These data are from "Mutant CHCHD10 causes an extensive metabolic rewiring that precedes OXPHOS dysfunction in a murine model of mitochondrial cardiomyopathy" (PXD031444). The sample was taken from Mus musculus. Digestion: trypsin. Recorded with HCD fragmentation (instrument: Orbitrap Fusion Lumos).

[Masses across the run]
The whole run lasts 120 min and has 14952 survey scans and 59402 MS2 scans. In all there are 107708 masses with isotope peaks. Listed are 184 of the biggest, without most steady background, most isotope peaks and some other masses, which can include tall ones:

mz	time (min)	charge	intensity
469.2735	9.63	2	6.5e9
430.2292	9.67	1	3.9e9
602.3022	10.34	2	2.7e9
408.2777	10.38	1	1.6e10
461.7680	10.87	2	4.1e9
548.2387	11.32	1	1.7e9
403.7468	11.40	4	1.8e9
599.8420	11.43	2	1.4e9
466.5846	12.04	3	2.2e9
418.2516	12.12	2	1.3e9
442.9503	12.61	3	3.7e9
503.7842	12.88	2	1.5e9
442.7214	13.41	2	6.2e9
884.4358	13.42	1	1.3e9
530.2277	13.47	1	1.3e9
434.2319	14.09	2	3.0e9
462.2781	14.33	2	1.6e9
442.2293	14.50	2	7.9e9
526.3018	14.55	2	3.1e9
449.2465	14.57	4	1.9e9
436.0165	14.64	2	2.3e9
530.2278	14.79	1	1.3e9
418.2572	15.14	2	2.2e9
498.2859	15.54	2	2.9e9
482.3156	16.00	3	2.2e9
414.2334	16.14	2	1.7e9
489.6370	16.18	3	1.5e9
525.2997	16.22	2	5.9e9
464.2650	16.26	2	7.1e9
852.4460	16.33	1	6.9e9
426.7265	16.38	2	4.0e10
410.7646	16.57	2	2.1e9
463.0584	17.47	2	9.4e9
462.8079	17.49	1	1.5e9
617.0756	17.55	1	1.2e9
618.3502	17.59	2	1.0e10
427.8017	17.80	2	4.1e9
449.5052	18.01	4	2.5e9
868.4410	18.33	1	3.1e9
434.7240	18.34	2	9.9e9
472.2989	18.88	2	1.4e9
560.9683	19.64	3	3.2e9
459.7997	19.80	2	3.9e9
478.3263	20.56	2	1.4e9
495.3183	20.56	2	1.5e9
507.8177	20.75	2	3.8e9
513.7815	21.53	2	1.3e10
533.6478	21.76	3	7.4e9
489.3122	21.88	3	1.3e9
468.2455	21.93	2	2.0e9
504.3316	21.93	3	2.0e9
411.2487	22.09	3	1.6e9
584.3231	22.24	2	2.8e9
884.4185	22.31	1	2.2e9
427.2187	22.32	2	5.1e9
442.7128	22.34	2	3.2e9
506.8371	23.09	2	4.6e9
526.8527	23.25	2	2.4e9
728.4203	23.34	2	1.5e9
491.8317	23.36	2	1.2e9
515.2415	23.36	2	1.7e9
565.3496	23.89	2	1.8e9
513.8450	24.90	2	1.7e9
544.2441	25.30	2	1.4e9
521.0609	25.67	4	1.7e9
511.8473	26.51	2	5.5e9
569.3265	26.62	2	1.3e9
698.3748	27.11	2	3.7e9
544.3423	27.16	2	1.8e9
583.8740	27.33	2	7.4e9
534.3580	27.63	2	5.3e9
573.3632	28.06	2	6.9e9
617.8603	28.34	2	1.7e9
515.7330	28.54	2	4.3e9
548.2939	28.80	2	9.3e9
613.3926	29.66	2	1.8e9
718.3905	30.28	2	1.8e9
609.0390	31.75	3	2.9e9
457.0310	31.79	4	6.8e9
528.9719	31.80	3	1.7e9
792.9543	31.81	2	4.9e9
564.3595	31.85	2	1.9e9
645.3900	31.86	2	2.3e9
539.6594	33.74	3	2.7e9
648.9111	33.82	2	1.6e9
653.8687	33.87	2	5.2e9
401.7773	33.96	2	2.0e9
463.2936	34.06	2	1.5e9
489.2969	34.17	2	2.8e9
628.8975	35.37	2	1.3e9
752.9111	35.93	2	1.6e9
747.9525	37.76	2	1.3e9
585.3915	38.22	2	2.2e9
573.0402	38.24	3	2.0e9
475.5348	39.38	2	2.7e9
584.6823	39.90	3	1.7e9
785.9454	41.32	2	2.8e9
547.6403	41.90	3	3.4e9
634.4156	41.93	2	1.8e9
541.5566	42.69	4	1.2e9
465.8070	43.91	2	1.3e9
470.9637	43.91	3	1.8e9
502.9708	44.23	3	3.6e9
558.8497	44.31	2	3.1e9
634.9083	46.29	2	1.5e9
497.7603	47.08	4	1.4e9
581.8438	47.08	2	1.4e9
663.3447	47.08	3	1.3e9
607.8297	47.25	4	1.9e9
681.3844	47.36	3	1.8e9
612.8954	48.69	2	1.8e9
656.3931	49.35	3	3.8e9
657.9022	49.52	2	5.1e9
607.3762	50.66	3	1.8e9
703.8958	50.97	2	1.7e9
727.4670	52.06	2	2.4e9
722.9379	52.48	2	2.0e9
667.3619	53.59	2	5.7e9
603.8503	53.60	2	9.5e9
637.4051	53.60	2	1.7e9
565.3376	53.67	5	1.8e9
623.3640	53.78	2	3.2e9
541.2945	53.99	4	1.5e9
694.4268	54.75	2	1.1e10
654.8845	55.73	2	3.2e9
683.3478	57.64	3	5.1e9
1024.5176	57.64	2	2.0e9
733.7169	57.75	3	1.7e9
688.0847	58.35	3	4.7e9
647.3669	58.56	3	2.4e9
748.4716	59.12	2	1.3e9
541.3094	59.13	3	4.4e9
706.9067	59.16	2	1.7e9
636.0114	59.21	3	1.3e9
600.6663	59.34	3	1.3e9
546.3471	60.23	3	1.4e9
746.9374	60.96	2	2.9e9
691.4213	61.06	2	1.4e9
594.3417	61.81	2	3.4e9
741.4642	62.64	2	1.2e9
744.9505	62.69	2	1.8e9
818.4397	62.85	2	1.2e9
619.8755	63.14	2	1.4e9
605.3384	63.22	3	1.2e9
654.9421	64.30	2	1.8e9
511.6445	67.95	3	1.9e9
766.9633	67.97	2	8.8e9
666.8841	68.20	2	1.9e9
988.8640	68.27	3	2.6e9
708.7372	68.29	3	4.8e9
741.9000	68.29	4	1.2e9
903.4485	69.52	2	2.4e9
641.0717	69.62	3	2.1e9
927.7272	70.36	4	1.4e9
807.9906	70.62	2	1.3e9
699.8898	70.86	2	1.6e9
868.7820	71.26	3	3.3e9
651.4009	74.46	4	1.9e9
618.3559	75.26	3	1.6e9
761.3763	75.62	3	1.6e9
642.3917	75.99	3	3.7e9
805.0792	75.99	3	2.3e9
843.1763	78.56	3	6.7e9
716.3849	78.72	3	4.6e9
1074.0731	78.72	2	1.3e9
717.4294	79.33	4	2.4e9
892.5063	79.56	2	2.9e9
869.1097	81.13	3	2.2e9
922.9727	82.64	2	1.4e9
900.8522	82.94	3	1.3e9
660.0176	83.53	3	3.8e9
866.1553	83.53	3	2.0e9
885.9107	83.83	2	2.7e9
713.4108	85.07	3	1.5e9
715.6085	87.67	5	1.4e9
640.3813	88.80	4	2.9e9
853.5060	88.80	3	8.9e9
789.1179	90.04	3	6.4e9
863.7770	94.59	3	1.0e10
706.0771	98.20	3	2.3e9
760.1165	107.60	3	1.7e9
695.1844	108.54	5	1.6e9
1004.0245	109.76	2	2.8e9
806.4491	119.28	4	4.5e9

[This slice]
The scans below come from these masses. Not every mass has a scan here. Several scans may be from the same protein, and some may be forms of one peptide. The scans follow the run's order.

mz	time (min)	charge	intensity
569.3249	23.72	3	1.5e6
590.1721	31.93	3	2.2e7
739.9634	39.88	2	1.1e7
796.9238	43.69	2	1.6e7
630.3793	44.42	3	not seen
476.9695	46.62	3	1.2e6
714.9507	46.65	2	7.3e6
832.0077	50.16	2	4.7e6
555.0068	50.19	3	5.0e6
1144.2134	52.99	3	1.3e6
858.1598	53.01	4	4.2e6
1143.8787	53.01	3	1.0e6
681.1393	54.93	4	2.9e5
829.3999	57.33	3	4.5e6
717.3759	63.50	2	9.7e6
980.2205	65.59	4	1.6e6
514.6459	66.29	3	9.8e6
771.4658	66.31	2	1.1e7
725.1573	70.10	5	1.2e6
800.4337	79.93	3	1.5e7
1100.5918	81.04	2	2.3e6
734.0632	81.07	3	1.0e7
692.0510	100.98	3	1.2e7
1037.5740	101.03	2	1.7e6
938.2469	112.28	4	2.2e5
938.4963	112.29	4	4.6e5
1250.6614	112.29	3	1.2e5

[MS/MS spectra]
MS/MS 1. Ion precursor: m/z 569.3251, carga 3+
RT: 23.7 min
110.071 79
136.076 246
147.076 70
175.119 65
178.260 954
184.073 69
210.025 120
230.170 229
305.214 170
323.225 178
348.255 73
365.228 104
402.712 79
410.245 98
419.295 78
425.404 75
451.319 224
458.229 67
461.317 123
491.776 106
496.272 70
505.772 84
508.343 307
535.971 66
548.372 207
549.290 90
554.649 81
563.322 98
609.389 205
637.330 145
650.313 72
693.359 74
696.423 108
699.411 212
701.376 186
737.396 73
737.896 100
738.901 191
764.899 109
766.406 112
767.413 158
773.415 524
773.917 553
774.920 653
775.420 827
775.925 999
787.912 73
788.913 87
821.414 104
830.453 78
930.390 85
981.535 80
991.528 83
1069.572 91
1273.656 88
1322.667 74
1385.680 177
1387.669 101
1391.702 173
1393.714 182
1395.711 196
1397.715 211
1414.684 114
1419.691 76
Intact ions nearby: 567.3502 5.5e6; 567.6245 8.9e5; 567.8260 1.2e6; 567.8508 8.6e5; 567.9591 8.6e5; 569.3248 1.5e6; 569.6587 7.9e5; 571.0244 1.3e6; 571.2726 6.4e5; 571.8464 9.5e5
Top hit: (+304.21)-RPASMYSTGK(+304.21) (prob. 75%) / anything else (prob. 25%)
Source protein: Tripartite motif-containing protein 2 (Trim2, Q9ESN6), if the peptide is right
Peak labels: imm. Y = 136.076; cleaved tag = 305.214; y1+ = 451.319; b1+ = 461.317; b6++ = 505.772; y2+ = 508.343; b7++ = 549.290; parent-H2O+++ = 563.322; y3+ = 609.389; y4+ = 696.423; b4-NH3+ = 699.411; b5-NH3+ = 830.453

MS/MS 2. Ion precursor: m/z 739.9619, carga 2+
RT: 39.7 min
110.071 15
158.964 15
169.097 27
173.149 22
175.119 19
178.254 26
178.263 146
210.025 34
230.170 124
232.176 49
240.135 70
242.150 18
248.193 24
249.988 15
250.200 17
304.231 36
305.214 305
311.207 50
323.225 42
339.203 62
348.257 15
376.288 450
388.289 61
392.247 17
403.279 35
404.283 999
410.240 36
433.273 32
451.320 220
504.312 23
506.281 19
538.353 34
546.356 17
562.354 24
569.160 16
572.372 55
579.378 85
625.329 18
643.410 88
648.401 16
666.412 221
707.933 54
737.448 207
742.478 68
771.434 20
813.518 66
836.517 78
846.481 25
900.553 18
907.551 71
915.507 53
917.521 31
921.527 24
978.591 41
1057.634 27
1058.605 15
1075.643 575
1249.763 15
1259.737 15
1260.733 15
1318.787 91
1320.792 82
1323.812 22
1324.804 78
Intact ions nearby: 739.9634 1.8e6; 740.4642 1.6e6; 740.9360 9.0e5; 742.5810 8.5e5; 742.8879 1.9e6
Top hit: (+304.21)-VPAAVASQK(+304.21) (prob. 99%)
Source protein: Obscurin (Obscn, A2AAJ9)
Peak labels: PA internal = 169.097; PAA internal = 240.135; AAV internal = 242.150; cleaved tag = 305.214; PAAV internal = 339.203; a1+ = 376.288; b1+ = 404.283; PAAVA internal = 410.240; y1+ = 451.320; y2-NH3+ = 562.354; b3+ = 572.372; y2+ = 579.378; b4+ = 643.410; y3-H2O+ = 648.401; y3+ = 666.412; y4+ = 737.448; b5+ = 742.478; b6+ = 813.518; y5+ = 836.517; b7+ = 900.553; y6+ = 907.551; y7+ = 978.591; y8-H2O+ = 1057.634; y8+ = 1075.643

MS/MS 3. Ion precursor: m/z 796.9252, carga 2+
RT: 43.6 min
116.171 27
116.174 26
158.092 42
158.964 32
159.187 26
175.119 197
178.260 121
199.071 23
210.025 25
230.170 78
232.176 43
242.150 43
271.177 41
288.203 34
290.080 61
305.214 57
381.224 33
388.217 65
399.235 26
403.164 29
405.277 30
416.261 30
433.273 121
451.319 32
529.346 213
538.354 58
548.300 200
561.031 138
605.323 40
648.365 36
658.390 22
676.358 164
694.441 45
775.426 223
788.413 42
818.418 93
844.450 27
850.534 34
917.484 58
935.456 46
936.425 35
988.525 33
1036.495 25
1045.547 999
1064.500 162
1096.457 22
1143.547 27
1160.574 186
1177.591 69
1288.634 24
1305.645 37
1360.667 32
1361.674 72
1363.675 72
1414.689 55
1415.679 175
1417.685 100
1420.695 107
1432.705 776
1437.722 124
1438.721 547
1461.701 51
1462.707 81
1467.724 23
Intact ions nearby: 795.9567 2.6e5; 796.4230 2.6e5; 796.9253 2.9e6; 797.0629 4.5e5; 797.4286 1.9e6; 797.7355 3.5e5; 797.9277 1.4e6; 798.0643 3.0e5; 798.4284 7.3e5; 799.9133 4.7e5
Top hit: (+304.21)-QDGAVC(+57.02)ELQIR (prob. 99%)
Source protein: Obscurin (Obscn, A2AAJ9)
Peak labels: y1-NH3+ = 158.092; y1+ = 175.119; LQ internal = 242.150; y2-NH3+ = 271.177; y2+ = 288.203; C(+57.02)E internal = 290.080; cleaved tag = 305.214; y3-NH3+ = 399.235; C(+57.02)EL internal = 403.164; a1+ = 405.277; y3+ = 416.261; b1+ = 433.273; y4+ = 529.346; b2+ = 548.300; b3+ = 605.323; a4+ = 648.365; y5+ = 658.390; b4+ = 676.358; b5+ = 775.426; parent-NH3++ = 788.413; y6+ = 818.418; y7+ = 917.484; b6+ = 935.456; y8+ = 988.525; y9+ = 1045.547; b7+ = 1064.500; y10-NH3+ = 1143.547; y10+ = 1160.574; b8+ = 1177.591; b9+ = 1305.645

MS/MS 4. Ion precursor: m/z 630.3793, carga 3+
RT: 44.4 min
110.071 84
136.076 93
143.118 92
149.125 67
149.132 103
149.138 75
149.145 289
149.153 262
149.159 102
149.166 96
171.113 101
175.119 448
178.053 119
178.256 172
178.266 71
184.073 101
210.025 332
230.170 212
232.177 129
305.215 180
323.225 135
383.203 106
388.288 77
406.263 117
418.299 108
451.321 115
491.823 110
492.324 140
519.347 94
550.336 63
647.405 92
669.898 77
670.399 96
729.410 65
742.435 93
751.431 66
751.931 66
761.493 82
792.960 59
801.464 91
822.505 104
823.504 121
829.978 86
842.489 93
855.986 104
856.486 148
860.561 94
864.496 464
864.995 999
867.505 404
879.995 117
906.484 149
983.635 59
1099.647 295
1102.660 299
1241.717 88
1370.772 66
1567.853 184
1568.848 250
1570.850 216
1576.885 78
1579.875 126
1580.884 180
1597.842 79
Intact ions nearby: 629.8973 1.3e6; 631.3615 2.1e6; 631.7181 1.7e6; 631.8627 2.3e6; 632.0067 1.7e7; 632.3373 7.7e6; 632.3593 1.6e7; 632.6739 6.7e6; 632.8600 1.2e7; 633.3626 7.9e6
Top hit: (+304.21)-TLQSGDK(+304.21)YVLR with an M+1 precursor (prob. 99%)
Source protein: Obscurin (Obscn, A2AAJ9)
Peak labels: imm. Y = 136.076; y1+ = 175.119; cleaved tag = 305.215; b1+ = 406.263; y5++ = 491.823; y5++ isotope = 492.324; b2+ = 519.347; y4+ = 550.336; b3+ = 647.405; b7++ = 669.898; b7++ isotope = 670.399; b8++ = 751.431; b8++ isotope = 751.931; b6+ = 906.484; y8+ = 1241.717

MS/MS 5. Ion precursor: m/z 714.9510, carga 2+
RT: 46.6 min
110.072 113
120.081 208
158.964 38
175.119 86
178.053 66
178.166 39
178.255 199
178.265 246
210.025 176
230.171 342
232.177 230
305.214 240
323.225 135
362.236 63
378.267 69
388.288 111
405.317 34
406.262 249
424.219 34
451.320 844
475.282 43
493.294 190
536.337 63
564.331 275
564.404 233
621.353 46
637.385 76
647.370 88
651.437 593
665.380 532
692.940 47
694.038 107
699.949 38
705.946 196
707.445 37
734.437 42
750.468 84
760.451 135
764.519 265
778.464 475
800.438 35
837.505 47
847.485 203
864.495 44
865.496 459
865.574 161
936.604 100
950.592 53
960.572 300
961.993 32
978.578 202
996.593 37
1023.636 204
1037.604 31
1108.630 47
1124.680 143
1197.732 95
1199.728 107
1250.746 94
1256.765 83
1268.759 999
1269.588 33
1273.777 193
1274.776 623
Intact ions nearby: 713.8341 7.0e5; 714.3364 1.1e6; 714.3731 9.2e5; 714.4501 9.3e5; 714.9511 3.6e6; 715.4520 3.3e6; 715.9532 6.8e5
Top hit: (+304.21)-TSATLSIK(+304.21) (prob. 50%) / (+304.21)-TSATLSLK(+304.21) (prob. 50%)
I/L variants: identical fragment masses.
Source protein: Obscurin (Obscn, A2AAJ9) (or a close relative)
Peak labels under the best match: cleaved tag = 305.214; a1+ = 378.267; b1+ = 406.262; y1+ = 451.320; b2-H2O+ = 475.282; b2+ = 493.294; a3+ = 536.337; b3+ = 564.331; y2+ = 564.404; a4+ = 637.385; b4-H2O+ = 647.370; y3+ = 651.437; b4+ = 665.380; parent-H2O++ = 705.946; a5+ = 750.468; b5-H2O+ = 760.451; y4+ = 764.519; b5+ = 778.464; a6+ = 837.505; b6-H2O+ = 847.485; b6+ = 865.496; y5+ = 865.574; y6+ = 936.604; b7-H2O+ = 960.572; b7+ = 978.578; y7+ = 1023.636

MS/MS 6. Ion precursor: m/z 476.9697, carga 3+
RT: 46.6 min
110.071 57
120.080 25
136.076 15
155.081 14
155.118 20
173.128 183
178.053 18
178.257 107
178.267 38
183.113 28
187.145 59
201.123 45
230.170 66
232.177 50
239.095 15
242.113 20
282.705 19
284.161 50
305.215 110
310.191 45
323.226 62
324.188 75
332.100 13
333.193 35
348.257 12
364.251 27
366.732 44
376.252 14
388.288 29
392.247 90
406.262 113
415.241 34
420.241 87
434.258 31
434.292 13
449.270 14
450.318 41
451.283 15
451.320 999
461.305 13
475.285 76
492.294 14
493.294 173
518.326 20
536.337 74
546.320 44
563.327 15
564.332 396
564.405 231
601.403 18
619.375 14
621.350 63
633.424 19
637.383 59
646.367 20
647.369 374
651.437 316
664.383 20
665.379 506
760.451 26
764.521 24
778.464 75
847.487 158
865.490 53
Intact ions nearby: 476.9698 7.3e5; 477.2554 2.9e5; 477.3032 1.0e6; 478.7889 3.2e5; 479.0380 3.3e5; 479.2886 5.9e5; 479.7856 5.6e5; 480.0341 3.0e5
Top hit: (+304.21)-TSATLSIK(+304.21) (prob. 50%) / (+304.21)-TSATLSLK(+304.21) (prob. 50%)
I/L variants: identical fragment masses.
Source protein: Obscurin (Obscn, A2AAJ9) (or a close relative)
Peak labels under the best match: LS-CO internal = 173.128; LS-H2O internal = 183.113; LS internal = 201.123; y2++ = 282.705; cleaved tag = 305.215; b1+ = 406.262; y1-NH3+ = 434.292; y1+ = 451.320; b2-H2O+ = 475.285; b2+ = 493.294; a3+ = 536.337; b3-H2O+ = 546.320; b3+ = 564.332; y2+ = 564.405; y3-H2O+ = 633.424; a4+ = 637.383; b4-H2O+ = 647.369; y3+ = 651.437; b4+ = 665.379; b5-H2O+ = 760.451; y4+ = 764.521; b5+ = 778.464; b6-H2O+ = 847.487; b6+ = 865.490

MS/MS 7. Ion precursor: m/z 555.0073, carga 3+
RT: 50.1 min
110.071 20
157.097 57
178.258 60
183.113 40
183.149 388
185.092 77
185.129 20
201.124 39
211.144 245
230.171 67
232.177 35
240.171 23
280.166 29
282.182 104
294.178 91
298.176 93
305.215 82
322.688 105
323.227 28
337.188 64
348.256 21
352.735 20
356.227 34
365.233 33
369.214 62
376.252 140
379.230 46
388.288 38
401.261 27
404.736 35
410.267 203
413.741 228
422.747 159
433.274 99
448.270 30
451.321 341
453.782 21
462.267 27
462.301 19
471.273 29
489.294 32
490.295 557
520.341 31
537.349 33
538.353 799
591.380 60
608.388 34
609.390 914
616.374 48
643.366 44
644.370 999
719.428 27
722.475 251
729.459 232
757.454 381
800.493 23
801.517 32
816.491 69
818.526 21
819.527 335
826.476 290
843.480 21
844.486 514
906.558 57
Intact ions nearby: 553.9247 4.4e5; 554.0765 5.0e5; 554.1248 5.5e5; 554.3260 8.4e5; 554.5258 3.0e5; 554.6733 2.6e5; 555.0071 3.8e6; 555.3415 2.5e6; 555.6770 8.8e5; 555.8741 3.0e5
Top hit: (+304.21)-AGGPGISPLASK(+304.21) (prob. 99%)
Source protein: Obscurin (Obscn, A2AAJ9)
Peak labels: SP-CO internal = 157.097; IS-H2O internal = 183.113; PL-CO internal = 183.149; SP internal = 185.092; LA internal = 185.129; IS internal = 201.124; PL internal = 211.144; ISP-H2O internal = 280.166; PLA internal = 282.182; ISP internal = 298.176; cleaved tag = 305.215; a1+ = 348.256; y4-H2O++ = 352.735; SPLA internal = 369.214; b1+ = 376.252; y5-H2O++ = 401.261; y5++ = 410.267; b2+ = 433.274; y1+ = 451.321; y6++ = 453.782; a3+ = 462.301; b3+ = 490.295; y2-H2O+ = 520.341; y2+ = 538.353; y3-H2O+ = 591.380; y3+ = 609.390; a5+ = 616.374; b5+ = 644.370; y4+ = 722.475; a6+ = 729.459; b6+ = 757.454; y5-H2O+ = 801.517; a7+ = 816.491; y5+ = 819.527; b7-H2O+ = 826.476; b7+ = 844.486; y6+ = 906.558

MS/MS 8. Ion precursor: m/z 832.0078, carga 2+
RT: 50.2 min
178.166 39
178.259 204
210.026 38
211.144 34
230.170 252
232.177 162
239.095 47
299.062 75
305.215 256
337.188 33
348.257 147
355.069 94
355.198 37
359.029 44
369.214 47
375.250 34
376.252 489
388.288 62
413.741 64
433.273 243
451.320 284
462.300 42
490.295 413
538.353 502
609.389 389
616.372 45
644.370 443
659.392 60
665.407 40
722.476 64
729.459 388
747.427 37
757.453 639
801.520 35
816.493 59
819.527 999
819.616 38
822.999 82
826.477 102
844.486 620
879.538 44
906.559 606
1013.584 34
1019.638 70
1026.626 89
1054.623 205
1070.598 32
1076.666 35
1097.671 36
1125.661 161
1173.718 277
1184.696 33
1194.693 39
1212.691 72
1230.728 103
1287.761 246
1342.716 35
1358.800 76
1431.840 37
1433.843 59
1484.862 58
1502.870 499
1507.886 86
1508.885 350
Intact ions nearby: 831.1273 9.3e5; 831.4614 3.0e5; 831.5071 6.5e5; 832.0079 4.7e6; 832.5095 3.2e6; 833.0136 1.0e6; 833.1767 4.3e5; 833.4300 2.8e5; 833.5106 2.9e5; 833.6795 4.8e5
The same neutral mass as scan 7, in a different charge state and at about the same time. Shared peaks include scan 7's b6+, b7+, y1+, y2+, y3+, y4+, y5+ and y6+.
Top hit: (+304.21)-AGGPGISPLASK(+304.21) (prob. 99%)
Source protein: Obscurin (Obscn, A2AAJ9)
Peak labels: PL internal = 211.144; cleaved tag = 305.215; a1+ = 348.257; PGIS internal = 355.198; SPLA internal = 369.214; b1+ = 376.252; b2+ = 433.273; y1+ = 451.320; a3+ = 462.300; b3+ = 490.295; y2+ = 538.353; y3+ = 609.389; a5+ = 616.372; b5+ = 644.370; y4+ = 722.476; a6+ = 729.459; b6+ = 757.453; y5-H2O+ = 801.520; a7+ = 816.493; y5+ = 819.527; parent-H2O++ = 822.999; b7-H2O+ = 826.477; b7+ = 844.486; y6+ = 906.559; y7+ = 1019.638; a9+ = 1026.626; b9+ = 1054.623; y8+ = 1076.666; a10+ = 1097.671; b10+ = 1125.661; y9+ = 1173.718; a11+ = 1184.696; b11+ = 1212.691; y11+ = 1287.761

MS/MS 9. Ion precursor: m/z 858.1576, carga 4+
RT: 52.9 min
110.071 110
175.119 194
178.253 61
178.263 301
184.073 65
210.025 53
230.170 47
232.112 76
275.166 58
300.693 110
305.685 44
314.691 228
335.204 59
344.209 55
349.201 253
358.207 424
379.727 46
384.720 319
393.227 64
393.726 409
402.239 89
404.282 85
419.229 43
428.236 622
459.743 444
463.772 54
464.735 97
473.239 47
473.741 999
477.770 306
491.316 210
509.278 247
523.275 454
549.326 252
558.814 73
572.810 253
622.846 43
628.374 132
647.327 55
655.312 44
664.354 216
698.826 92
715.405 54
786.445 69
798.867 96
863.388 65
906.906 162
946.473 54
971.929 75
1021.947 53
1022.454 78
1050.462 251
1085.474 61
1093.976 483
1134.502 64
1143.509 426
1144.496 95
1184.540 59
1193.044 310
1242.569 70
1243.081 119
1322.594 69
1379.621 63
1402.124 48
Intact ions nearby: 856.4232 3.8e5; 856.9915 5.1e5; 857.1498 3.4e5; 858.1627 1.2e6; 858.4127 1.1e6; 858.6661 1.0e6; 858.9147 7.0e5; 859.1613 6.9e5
Top hit: (+304.21)-VSHSAC(+57.02)VVVSGTESEAESSSGGELDDAFRR (prob. 99%)
Source protein: Obscurin (Obscn, A2AAJ9)
Peak labels: imm. H = 110.071; y1+ = 175.119; y4++ = 275.166; b3-H2O++ = 305.685; b3++ = 314.691; b4-H2O++ = 349.201; b4++ = 358.207; b5-H2O++ = 384.720; b5++ = 393.726; b1+ = 404.282; b6-H2O++ = 464.735; b6++ = 473.741; b2+ = 491.316; b7++ = 523.275; y4+ = 549.326; b8++ = 572.810; b3+ = 628.374; y5-NH3+ = 647.327; y12++ = 655.312; y5+ = 664.354; y13++ = 698.826; b4+ = 715.405; b5+ = 786.445; y15++ = 798.867; y16++ = 863.388; y17++ = 906.906; b6+ = 946.473; y19++ = 1021.947; y19++ isotope = 1022.454; y20++ = 1050.462; y21++ = 1093.976; y22-H2O++ = 1134.502; y22++ = 1143.509; y23-NH3++ = 1184.540; y23++ = 1193.044; y24++ = 1242.569; y24++ isotope = 1243.081; y25++ = 1322.594; y13-NH3+ = 1379.621

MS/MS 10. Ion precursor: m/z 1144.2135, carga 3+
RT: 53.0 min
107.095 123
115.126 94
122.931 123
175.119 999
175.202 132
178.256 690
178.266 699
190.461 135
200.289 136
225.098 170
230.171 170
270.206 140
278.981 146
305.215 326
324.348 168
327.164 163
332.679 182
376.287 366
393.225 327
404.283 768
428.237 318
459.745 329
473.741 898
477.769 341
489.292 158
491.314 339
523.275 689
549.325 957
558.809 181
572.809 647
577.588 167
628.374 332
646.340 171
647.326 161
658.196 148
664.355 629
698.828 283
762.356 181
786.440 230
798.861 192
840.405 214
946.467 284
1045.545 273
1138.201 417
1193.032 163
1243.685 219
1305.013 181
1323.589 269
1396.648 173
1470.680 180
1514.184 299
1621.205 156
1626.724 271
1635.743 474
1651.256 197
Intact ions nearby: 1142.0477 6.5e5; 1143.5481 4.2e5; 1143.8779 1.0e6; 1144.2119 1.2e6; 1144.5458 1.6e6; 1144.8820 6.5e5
Top hit: (+304.21)-VSHSAC(+57.02)VVVSGTESEAESSSGGELDDAFRR with an M+1 precursor (prob. 90%)
Source protein: Obscurin (Obscn, A2AAJ9)
Peak labels: y1+ = 175.119; SH internal = 225.098; cleaved tag = 305.215; y5++ = 332.679; a1+ = 376.287; b1+ = 404.283; b6++ = 473.741; b2+ = 491.314; b7++ = 523.275; y4+ = 549.325; b8++ = 572.809; b3+ = 628.374; y5-H2O+ = 646.340; y5-NH3+ = 647.326; y5+ = 664.355; y13++ = 698.828; y6-NH3+ = 762.356; b5+ = 786.440; y15++ = 798.861; b6+ = 946.467; b7+ = 1045.545; parent-NH3+++ = 1138.201; y23++ = 1193.032; b9+ = 1243.685; y13+ = 1396.648

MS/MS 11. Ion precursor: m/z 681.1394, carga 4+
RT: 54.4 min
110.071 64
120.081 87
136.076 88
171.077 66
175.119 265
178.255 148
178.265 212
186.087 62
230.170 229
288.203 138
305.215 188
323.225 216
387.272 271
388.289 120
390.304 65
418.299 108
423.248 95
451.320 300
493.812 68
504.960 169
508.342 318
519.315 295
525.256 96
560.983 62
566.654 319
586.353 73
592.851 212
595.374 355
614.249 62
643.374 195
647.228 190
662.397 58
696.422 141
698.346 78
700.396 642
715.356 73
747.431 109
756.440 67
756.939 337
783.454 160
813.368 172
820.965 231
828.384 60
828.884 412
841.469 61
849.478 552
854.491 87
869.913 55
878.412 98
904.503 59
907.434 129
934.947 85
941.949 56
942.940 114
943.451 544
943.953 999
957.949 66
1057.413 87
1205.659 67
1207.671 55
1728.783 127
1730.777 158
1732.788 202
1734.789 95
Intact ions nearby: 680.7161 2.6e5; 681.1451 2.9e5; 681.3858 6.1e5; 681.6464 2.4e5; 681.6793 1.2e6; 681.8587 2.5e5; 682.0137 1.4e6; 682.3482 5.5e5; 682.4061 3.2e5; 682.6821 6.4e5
Top hit: (+304.21)-NK(+304.21)GEFTNLQGVAASTSGK(+304.21) (prob. 99%)
Source protein: Tripartite motif-containing protein 2 (Trim2, Q9ESN6)
Peak labels: imm. F = 120.081; cleaved tag = 305.215; y1+ = 451.320; y2+ = 508.342; b4++ = 519.315; b5++ = 592.851; y3+ = 595.374; b6++ = 643.374; y4+ = 696.422; b7++ = 700.396; b8++ = 756.939; y5+ = 783.454; b9++ = 820.965; b10++ = 849.478; y6+ = 854.491

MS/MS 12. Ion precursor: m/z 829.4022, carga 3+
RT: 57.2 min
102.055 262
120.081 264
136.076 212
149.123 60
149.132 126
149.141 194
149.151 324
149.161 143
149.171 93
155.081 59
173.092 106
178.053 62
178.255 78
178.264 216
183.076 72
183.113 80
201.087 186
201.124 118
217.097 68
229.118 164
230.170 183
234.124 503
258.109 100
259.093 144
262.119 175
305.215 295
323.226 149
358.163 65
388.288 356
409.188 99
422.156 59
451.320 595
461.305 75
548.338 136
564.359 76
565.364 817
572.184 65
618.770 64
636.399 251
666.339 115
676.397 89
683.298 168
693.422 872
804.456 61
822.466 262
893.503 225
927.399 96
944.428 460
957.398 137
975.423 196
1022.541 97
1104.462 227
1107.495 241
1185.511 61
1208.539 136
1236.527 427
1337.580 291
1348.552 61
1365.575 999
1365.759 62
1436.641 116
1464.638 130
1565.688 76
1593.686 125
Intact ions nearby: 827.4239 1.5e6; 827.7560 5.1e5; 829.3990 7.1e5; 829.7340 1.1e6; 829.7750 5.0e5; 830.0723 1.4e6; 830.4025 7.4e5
Top hit: NFFTRYDYEEVEAEGANK(+304.21) (prob. 99%)
Source protein: Phosphoglucomutase-1 (Pgm1, Q9D0F9)
Peak labels: imm. E = 102.055; imm. F = 120.081; imm. Y = 136.076; EA-CO internal = 173.092; EA-H2O internal = 183.076; EA internal = 201.087; EV-CO internal = 201.124; EV internal = 229.118; a2+ = 234.124; AEG internal = 258.109; EE internal = 259.093; b2+ = 262.119; cleaved tag = 305.215; EEV internal = 358.163; b3+ = 409.188; YEE internal = 422.156; y1+ = 451.320; y2-NH3+ = 548.338; y2+ = 565.364; b9++ = 618.770; y3+ = 636.399; b5+ = 666.339; y4-NH3+ = 676.397; b10++ = 683.298; y4+ = 693.422; y5-H2O+ = 804.456; y5+ = 822.466; y6+ = 893.503; b7-NH3+ = 927.399; b7+ = 944.428; y7+ = 1022.541; b8+ = 1107.495; a9+ = 1208.539; b9+ = 1236.527; a10+ = 1337.580; b10-NH3+ = 1348.552; b10+ = 1365.575; a11+ = 1436.641; b11+ = 1464.638; a12+ = 1565.688; b12+ = 1593.686

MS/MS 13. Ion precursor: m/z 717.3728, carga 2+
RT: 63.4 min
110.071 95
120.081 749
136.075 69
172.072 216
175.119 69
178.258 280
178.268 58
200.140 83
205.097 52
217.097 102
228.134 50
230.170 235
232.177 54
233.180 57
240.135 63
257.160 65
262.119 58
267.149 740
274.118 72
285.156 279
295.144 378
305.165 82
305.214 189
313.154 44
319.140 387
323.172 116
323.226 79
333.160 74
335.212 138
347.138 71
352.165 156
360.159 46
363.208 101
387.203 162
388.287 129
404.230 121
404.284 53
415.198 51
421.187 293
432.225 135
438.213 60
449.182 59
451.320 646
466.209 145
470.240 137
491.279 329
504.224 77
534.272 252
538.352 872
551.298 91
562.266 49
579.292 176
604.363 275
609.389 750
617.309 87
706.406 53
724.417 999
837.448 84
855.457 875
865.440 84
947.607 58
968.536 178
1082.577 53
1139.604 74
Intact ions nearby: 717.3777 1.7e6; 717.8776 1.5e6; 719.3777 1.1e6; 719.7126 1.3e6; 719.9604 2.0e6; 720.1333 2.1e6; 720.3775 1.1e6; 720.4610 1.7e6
Top hit: FFGNLMDASK(+304.21) (prob. 99%)
Source protein: Phosphoglucomutase-1 (Pgm1, Q9D0F9)
Peak labels: imm. F = 120.081; GN internal = 172.072; NL-CO internal = 200.140; FG internal = 205.097; NL internal = 228.134; a2+ = 267.149; GNL internal = 285.156; b2+ = 295.144; cleaved tag = 305.214; FGN internal = 319.140; b3+ = 352.165; LMD internal = 360.159; FGNL internal = 432.225; a4+ = 438.213; b4-NH3+ = 449.182; y1+ = 451.320; b4+ = 466.209; y2+ = 538.352; a5+ = 551.298; b5-NH3+ = 562.266; b5+ = 579.292; y3+ = 609.389; y4-H2O+ = 706.406; y4+ = 724.417; y5-H2O+ = 837.448; y5+ = 855.457; y6+ = 968.536; y7+ = 1082.577; y8+ = 1139.604

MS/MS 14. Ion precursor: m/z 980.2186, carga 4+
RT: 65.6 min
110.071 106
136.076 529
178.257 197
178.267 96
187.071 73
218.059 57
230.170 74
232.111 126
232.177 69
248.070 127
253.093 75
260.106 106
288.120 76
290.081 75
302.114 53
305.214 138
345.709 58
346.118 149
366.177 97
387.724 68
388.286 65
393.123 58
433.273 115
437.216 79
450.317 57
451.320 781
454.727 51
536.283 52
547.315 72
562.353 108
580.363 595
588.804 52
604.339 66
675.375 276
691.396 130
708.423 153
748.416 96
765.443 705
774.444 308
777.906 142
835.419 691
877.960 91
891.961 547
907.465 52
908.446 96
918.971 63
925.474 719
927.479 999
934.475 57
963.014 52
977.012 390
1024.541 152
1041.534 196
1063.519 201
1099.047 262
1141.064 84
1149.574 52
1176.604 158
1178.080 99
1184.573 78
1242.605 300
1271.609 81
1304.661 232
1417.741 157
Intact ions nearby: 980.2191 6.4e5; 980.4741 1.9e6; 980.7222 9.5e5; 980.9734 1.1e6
Top hit: (+304.21)-QNGAVC(+57.02)ELQIHDLAVEDTGEYSC(+57.02)VC(+57.02)GQEK(+304.21) (prob. 99%)
Source protein: Obscurin (Obscn, A2AAJ9)
Peak labels: imm. H = 110.071; imm. Y = 136.076; GE internal = 187.071; C(+57.02)G internal = 218.059; VC(+57.02)-CO internal = 232.111; SC(+57.02) internal = 248.070; HD internal = 253.093; VC(+57.02) internal = 260.106; TGE internal = 288.120; C(+57.02)E internal = 290.081; cleaved tag = 305.214; y3-H2O++ = 345.709; C(+57.02)GQ internal = 346.118; IHD internal = 366.177; b1+ = 433.273; HDLA internal = 437.216; y1+ = 451.320; y5-NH3++ = 454.727; b2+ = 547.315; y2-H2O+ = 562.353; y2+ = 580.363; b3+ = 604.339; b4+ = 675.375; y3-NH3+ = 691.396; y3+ = 708.423; y4-NH3+ = 748.416; y4+ = 765.443; b5+ = 774.444; b11++ = 777.906; b12++ = 835.419; b13++ = 891.961; y5-H2O+ = 907.465; y5-NH3+ = 908.446; b14-NH3++ = 918.971; y5+ = 925.474; b14++ = 927.479; b6+ = 934.475; b15++ = 977.012; y6+ = 1024.541; b16++ = 1041.534; b7+ = 1063.519; b17++ = 1099.047; b18-NH3++ = 1141.064; b18++ = 1149.574; b8+ = 1176.604; b19++ = 1178.080; y7+ = 1184.573; b20++ = 1242.605; y8+ = 1271.609; b9+ = 1304.661; b10+ = 1417.741

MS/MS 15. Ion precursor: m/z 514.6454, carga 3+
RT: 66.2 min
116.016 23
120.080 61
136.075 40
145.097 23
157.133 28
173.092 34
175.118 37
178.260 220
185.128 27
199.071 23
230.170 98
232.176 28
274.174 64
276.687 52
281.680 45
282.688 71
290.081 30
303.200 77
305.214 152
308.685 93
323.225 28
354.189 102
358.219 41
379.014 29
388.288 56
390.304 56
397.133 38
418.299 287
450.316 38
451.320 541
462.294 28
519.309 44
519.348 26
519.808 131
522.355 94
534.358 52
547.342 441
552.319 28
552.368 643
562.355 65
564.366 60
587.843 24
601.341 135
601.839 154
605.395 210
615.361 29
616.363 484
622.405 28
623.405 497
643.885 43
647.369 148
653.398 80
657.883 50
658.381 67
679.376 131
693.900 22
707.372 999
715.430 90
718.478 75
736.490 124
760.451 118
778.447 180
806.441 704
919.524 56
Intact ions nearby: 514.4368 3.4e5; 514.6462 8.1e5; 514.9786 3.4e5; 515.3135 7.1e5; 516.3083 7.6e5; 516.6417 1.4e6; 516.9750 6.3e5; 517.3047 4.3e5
Top hit: (+304.21)-LEC(+57.02)VLATK(+304.21) (prob. 99%)
Source protein: Obscurin (Obscn, A2AAJ9)
Peak labels: AT-CO internal = 145.097; LA-CO internal = 157.133; AT internal = 173.092; LA internal = 185.128; y2++ = 276.687; EC(+57.02) internal = 290.081; y3-H2O++ = 303.200; cleaved tag = 305.214; a1+ = 390.304; b1+ = 418.299; y1+ = 451.320; a2+ = 519.348; y2-H2O+ = 534.358; b2+ = 547.342; y2+ = 552.368; y3-H2O+ = 605.395; y3+ = 623.405; a3+ = 679.376; b3+ = 707.372; y4-H2O+ = 718.478; y4+ = 736.490; a4+ = 778.447; b4+ = 806.441; b5+ = 919.524

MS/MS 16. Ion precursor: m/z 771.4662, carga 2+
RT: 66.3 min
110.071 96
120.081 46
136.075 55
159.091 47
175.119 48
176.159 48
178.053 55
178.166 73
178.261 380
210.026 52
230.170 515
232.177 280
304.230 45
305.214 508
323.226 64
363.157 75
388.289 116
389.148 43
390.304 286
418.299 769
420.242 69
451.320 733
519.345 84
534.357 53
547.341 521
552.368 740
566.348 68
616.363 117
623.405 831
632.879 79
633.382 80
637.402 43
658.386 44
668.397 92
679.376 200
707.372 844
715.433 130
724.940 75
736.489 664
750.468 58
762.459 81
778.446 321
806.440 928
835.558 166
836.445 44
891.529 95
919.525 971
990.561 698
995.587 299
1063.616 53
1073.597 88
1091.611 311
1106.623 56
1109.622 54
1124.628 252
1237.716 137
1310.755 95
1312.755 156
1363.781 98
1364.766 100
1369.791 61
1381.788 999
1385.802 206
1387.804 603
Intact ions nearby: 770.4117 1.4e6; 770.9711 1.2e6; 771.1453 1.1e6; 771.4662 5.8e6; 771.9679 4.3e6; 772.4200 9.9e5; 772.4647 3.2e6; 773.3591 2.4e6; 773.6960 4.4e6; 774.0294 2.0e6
Same neutral mass as scan 15, in a different charge state and at about the same time. Recurring here: that scan's b2+, b3+, b4+, b5+, y1+, y2+, y3+ and y4+.
Top hit: (+304.21)-LEC(+57.02)VLATK(+304.21) (prob. 99%)
Source protein: Obscurin (Obscn, A2AAJ9)
Peak labels: cleaved tag = 305.214; EC(+57.02)V internal = 389.148; a1+ = 390.304; b1+ = 418.299; y1+ = 451.320; a2+ = 519.345; y2-H2O+ = 534.357; b2+ = 547.341; y2+ = 552.368; y3+ = 623.405; a3+ = 679.376; b3+ = 707.372; y4+ = 736.489; parent-H2O++ = 762.459; a4+ = 778.446; b4+ = 806.440; y5+ = 835.558; a5+ = 891.529; b5+ = 919.525; b6+ = 990.561; y6+ = 995.587; a7+ = 1063.616; b7-H2O+ = 1073.597; b7+ = 1091.611; y7-H2O+ = 1106.623; y7+ = 1124.628

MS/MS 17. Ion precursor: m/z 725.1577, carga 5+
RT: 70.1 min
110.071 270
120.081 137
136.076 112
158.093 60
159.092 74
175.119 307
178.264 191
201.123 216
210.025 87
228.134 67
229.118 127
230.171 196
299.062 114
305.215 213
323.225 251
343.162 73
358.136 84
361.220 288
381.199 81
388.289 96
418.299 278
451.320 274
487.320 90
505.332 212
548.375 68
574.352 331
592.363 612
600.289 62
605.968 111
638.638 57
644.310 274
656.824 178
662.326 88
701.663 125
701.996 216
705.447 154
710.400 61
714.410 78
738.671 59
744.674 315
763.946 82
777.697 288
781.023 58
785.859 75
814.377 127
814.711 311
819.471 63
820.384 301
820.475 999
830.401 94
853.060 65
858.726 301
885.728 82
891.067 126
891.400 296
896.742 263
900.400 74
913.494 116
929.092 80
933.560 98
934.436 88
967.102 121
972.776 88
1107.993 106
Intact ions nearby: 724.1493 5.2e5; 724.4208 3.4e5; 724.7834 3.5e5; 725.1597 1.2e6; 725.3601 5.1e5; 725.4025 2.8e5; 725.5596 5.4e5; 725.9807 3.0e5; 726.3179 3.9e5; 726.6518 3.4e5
Top hit: (+304.21)-LSSIDLNDQVEGDDRAFEVWHEREDSVR with an M+1 precursor (prob. 95%)
Source protein: Obscurin (Obscn, A2AAJ9)
Peak labels: imm. H = 110.071; imm. F = 120.081; y1-NH3+ = 158.093; imm. W = 159.092; y1+ = 175.119; SI internal = 201.123; LN internal = 228.134; ID internal = 229.118; cleaved tag = 305.215; DLN internal = 343.162; NDQ internal = 358.136; y3+ = 361.220; y6++ = 381.199; b1+ = 418.299; b2-H2O+ = 487.320; b2+ = 505.332; b3-H2O+ = 574.352; b3+ = 592.363; y14+++ = 605.968; y15+++ = 644.310; y10++ = 656.824; y17+++ = 701.663; y17+++ isotope = 701.996; b4+ = 705.447; y18+++ = 744.674; y19+++ = 777.697; y20+++ = 820.384; b5+ = 820.475; y13++ = 830.401; y21+++ = 858.726; y22+++ = 896.742; b6+ = 933.560; y23+++ = 934.436; y24+++ = 972.776; y18-NH3++ = 1107.993

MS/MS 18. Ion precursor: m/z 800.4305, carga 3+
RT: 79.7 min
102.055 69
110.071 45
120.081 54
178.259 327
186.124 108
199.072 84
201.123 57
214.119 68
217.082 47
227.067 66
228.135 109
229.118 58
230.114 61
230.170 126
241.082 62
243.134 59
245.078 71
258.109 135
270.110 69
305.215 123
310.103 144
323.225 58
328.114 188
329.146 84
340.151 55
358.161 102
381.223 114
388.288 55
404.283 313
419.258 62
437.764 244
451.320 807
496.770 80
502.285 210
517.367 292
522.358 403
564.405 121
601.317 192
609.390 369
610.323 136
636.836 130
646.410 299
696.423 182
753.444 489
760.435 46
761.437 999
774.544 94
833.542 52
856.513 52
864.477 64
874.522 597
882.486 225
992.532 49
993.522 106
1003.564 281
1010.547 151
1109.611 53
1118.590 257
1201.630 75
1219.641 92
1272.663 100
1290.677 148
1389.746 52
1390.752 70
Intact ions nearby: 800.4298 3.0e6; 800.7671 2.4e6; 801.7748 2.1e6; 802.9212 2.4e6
Top hit: (+304.21)-VIEDLEDTAVQEGSSAK(+304.21) (prob. 99%)
Source protein: Obscurin (Obscn, A2AAJ9)
Peak labels: imm. E = 102.055; DT-H2O internal = 199.072; DL-CO internal = 201.123; DT internal = 217.082; ED-H2O internal = 227.067; VQ internal = 228.135; DL internal = 229.118; QE-CO internal = 230.114; IE internal = 243.134; ED internal = 245.078; QE internal = 258.109; cleaved tag = 305.215; IED-H2O internal = 340.151; IED internal = 358.161; b1+ = 404.283; y1+ = 451.320; y7-H2O++ = 496.770; b2+ = 517.367; y2+ = 522.358; y3+ = 609.390; b3+ = 646.410; y4+ = 696.423; y5+ = 753.444; b4+ = 761.437; b5-H2O+ = 856.513; y6-H2O+ = 864.477; b5+ = 874.522; y6+ = 882.486; y7-H2O+ = 992.532; y7-NH3+ = 993.522; b6+ = 1003.564; y7+ = 1010.547; y8+ = 1109.611; b7+ = 1118.590; b8-H2O+ = 1201.630; b8+ = 1219.641; b9-H2O+ = 1272.663; b9+ = 1290.677; b10+ = 1389.746; b10+ isotope = 1390.752

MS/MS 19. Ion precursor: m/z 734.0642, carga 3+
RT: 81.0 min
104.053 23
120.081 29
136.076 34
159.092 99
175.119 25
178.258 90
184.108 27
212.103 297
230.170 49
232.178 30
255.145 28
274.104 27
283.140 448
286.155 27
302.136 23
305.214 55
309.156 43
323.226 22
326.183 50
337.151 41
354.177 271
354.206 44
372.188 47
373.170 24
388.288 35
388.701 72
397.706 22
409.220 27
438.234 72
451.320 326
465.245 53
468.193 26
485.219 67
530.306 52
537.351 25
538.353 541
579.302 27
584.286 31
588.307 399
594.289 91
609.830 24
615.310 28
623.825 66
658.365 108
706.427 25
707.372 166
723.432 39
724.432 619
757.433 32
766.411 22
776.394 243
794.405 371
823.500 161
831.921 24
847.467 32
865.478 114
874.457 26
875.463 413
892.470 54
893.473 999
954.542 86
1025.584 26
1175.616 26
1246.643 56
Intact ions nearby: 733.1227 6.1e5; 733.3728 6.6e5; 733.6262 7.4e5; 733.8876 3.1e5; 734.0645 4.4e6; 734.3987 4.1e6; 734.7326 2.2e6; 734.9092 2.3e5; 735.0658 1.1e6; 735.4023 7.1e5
Top hit: (+304.21)-C(+57.02)ELSVPNAAMVWSK(+304.21) (prob. 99%)
Source protein: Obscurin (Obscn, A2AAJ9)
Peak labels: imm. M = 104.053; imm. W = 159.092; PN-CO internal = 184.108; PN internal = 212.103; PNA internal = 283.140; VW internal = 286.155; cleaved tag = 305.214; PNAA internal = 354.177; y3-NH3++ = 354.206; y1+ = 451.320; b1+ = 465.245; PNAAM internal = 485.219; y2+ = 538.353; PNAAMV internal = 584.286; b2+ = 594.289; y3-H2O+ = 706.427; b3+ = 707.372; y3+ = 724.432; a4+ = 766.411; b4-H2O+ = 776.394; b4+ = 794.405; y4+ = 823.500; a5+ = 865.478; b5-H2O+ = 875.463; b5+ = 893.473; y5+ = 954.542; y6+ = 1025.584; b8+ = 1175.616; b9+ = 1246.643

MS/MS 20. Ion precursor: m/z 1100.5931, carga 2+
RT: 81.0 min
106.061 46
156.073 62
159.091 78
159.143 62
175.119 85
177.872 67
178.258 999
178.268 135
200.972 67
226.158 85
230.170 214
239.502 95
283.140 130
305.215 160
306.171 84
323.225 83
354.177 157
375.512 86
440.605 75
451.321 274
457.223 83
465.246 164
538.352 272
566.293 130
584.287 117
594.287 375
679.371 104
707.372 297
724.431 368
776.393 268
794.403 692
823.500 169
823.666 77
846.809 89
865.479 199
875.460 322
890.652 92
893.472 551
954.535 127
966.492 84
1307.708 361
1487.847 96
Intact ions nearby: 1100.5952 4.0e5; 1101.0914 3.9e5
Same neutral mass as scan 19, at another charge and at about the same time. Recurring here: scan 19's b3+, b4+, b5+, y1+, y2+, y3+, y4+ and y5+.
Top hit: (+304.21)-C(+57.02)ELSVPNAAMVWSK(+304.21) (prob. 99%)
Source protein: Obscurin (Obscn, A2AAJ9)
Peak labels: imm. W = 159.091; PNA internal = 283.140; cleaved tag = 305.215; PNAA internal = 354.177; y1+ = 451.321; b1+ = 465.246; y2+ = 538.352; a2+ = 566.293; PNAAMV internal = 584.287; b2+ = 594.287; a3+ = 679.371; b3+ = 707.372; y3+ = 724.431; b4-H2O+ = 776.393; b4+ = 794.403; y4+ = 823.500; a5+ = 865.479; b5-H2O+ = 875.460; b5+ = 893.472; y5+ = 954.535; y9+ = 1307.708

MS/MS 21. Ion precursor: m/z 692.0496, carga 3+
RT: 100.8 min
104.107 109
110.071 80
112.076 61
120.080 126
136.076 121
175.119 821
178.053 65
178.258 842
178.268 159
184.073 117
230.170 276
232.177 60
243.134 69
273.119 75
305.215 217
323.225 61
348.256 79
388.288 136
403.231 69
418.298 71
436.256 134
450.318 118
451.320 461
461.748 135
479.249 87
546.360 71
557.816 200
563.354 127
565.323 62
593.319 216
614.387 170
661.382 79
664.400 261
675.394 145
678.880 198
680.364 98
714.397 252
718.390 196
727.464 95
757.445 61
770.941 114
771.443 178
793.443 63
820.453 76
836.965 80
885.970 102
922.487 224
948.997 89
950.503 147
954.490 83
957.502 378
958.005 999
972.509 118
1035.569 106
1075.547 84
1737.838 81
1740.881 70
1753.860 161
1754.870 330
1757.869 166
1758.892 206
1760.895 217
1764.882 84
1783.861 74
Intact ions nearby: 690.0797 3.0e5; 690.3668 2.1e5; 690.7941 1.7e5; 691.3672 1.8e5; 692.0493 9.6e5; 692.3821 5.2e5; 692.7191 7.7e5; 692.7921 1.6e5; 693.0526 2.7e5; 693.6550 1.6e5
Top hit: (+304.21)-MMK(+304.21)DLEALMLDR (prob. 99%)
Source protein: Phosphoglucomutase-1 (Pgm1, Q9D0F9)
Peak labels: y1+ = 175.119; y2-NH3+ = 273.119; cleaved tag = 305.215; y3+ = 403.231; b1+ = 436.256; b4++ = 557.816; b6++ = 678.880; b7++ = 714.397; y6+ = 718.390; b8++ = 770.941; b8++ isotope = 771.443; y9+ = 1075.547

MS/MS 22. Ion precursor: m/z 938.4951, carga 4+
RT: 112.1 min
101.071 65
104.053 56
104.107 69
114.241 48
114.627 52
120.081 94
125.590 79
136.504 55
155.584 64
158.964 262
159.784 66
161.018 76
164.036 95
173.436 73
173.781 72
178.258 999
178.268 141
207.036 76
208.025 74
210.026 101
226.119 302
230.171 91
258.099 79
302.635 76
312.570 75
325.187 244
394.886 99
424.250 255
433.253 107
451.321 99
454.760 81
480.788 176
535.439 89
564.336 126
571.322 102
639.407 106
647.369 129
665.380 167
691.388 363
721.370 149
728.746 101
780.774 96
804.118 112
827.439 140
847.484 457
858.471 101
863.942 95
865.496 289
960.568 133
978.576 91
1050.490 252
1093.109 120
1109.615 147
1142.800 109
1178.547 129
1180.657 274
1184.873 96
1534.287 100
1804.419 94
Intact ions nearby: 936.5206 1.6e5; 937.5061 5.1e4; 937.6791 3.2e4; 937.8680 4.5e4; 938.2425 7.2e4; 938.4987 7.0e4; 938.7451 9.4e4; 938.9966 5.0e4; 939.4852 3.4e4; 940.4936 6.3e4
Top hit: (+304.21)-TSATLSIMAPQVVFQQPLQNLQAEEGSMASLR with an M+1 precursor (prob. 80%) / anything else (prob. 20%)
Source protein: Obscurin (Obscn, A2AAJ9), if the peptide is right
Peak labels: imm. Q = 101.071; imm. M = 104.053; imm. F = 120.081; PQV internal = 325.187; b3+ = 564.336; PQVVF internal = 571.322; b4-H2O+ = 647.369; b4+ = 665.380; y7+ = 721.370; b6-H2O+ = 847.484; b6+ = 865.496; b7-H2O+ = 960.568; b7+ = 978.576; y10+ = 1050.490; b8+ = 1109.615; y11+ = 1178.547; b9+ = 1180.657; y28-H2O++ = 1534.287

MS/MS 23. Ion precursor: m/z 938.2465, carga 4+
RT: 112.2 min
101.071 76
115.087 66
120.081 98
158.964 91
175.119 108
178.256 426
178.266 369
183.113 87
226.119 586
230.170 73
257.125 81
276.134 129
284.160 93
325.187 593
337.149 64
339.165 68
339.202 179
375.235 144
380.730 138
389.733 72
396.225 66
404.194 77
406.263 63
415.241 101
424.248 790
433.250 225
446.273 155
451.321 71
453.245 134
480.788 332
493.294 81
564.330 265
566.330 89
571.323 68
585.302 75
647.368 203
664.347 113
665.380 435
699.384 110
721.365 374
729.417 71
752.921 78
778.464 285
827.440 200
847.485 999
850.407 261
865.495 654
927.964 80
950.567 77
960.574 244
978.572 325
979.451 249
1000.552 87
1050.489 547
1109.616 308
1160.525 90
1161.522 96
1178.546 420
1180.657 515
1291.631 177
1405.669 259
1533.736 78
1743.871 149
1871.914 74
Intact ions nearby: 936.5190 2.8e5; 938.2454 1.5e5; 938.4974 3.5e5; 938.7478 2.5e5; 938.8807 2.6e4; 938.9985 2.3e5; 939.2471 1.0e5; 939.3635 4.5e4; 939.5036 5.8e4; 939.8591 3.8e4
Top hit: (+304.21)-TSATLSIMAPQVVFQQPLQNLQAEEGSMASLR (prob. 99%)
Source protein: Obscurin (Obscn, A2AAJ9)
Peak labels: imm. Q = 101.071; imm. F = 120.081; y1+ = 175.119; PQ internal = 226.119; QQ internal = 257.125; FQ internal = 276.134; PQV internal = 325.187; QPL internal = 339.202; y3+ = 375.235; APQV internal = 396.225; FQQ internal = 404.194; b1+ = 406.263; y4+ = 446.273; PLQN internal = 453.245; b2+ = 493.294; b3+ = 564.330; PLQNL internal = 566.330; PQVVF internal = 571.323; b4-H2O+ = 647.368; y6+ = 664.347; b4+ = 665.380; PQVVFQ internal = 699.384; y7+ = 721.365; b5+ = 778.464; b6-H2O+ = 847.485; y8+ = 850.407; b6+ = 865.495; b7-H2O+ = 960.574; b7+ = 978.572; y9+ = 979.451; y10+ = 1050.489; b8+ = 1109.616; y11-NH3+ = 1161.522; y11+ = 1178.546; b9+ = 1180.657; y12+ = 1291.631; y13+ = 1405.669; y14+ = 1533.736; y16+ = 1743.871; y17+ = 1871.914

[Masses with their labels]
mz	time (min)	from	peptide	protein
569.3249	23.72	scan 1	(+304.21)-RPASMYSTGK(+304.21) (uncertain)	Trim2, if the peptide is right
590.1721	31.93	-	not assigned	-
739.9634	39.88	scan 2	(+304.21)-VPAAVASQK(+304.21)	Obscn
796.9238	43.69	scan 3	(+304.21)-QDGAVC(+57.02)ELQIR	Obscn
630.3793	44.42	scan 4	(+304.21)-TLQSGDK(+304.21)YVLR with an M+1 precursor	Obscn
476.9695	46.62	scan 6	(+304.21)-TSATLSIK(+304.21) (I or L uncertain)	Obscn (or a close relative)
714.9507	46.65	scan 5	(+304.21)-TSATLSIK(+304.21) (I or L uncertain)	Obscn (or a close relative)
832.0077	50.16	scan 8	(+304.21)-AGGPGISPLASK(+304.21)	Obscn
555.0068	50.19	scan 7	(+304.21)-AGGPGISPLASK(+304.21)	Obscn
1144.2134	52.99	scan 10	(+304.21)-VSHSAC(+57.02)VVVSGTESEAESSSGGELDDAFRR with an M+1 precursor	Obscn
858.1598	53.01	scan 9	(+304.21)-VSHSAC(+57.02)VVVSGTESEAESSSGGELDDAFRR	Obscn
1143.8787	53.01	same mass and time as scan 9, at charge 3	(+304.21)-VSHSAC(+57.02)VVVSGTESEAESSSGGELDDAFRR	Obscn
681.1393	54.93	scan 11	(+304.21)-NK(+304.21)GEFTNLQGVAASTSGK(+304.21)	Trim2
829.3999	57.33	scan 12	NFFTRYDYEEVEAEGANK(+304.21)	Pgm1
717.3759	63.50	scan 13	FFGNLMDASK(+304.21)	Pgm1
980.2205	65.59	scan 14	(+304.21)-QNGAVC(+57.02)ELQIHDLAVEDTGEYSC(+57.02)VC(+57.02)GQEK(+304.21)	Obscn
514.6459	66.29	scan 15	(+304.21)-LEC(+57.02)VLATK(+304.21)	Obscn
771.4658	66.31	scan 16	(+304.21)-LEC(+57.02)VLATK(+304.21)	Obscn
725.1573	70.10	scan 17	(+304.21)-LSSIDLNDQVEGDDRAFEVWHEREDSVR with an M+1 precursor	Obscn
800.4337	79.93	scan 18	(+304.21)-VIEDLEDTAVQEGSSAK(+304.21)	Obscn
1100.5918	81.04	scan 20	(+304.21)-C(+57.02)ELSVPNAAMVWSK(+304.21)	Obscn
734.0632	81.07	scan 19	(+304.21)-C(+57.02)ELSVPNAAMVWSK(+304.21)	Obscn
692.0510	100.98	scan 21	(+304.21)-MMK(+304.21)DLEALMLDR	Pgm1
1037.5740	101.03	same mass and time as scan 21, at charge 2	(+304.21)-MMK(+304.21)DLEALMLDR	Pgm1
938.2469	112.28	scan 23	(+304.21)-TSATLSIMAPQVVFQQPLQNLQAEEGSMASLR	Obscn
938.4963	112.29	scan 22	(+304.21)-TSATLSIMAPQVVFQQPLQNLQAEEGSMASLR with an M+1 precursor (uncertain)	Obscn, if the peptide is right
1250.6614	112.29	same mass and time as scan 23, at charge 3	(+304.21)-TSATLSIMAPQVVFQQPLQNLQAEEGSMASLR	Obscn

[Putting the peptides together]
- Scans 2, 3, 4, 5, 6, 7, 8, 9, 10, 14, 15, 16, 17, 18, 19, 20 and 23: 12 peptides of Obscurin (Obscn, A2AAJ9). These scans cover residues 3439-3455, 3842-3852, 3919-3929, 4208-4215, 4267-4295, 4824-4869, 5772-5783, 5866-5873, 5929-5958, 6678-6686 and 6902-6929 of its 8886 residues. 1 of the peptides could also come from a close relative. Scan 22 may belong here too.
- Scans 12, 13 and 21: 3 peptides of Phosphoglucomutase-1 (Pgm1, Q9D0F9). These scans cover residues 361-370 and 423-452 of its 562 residues.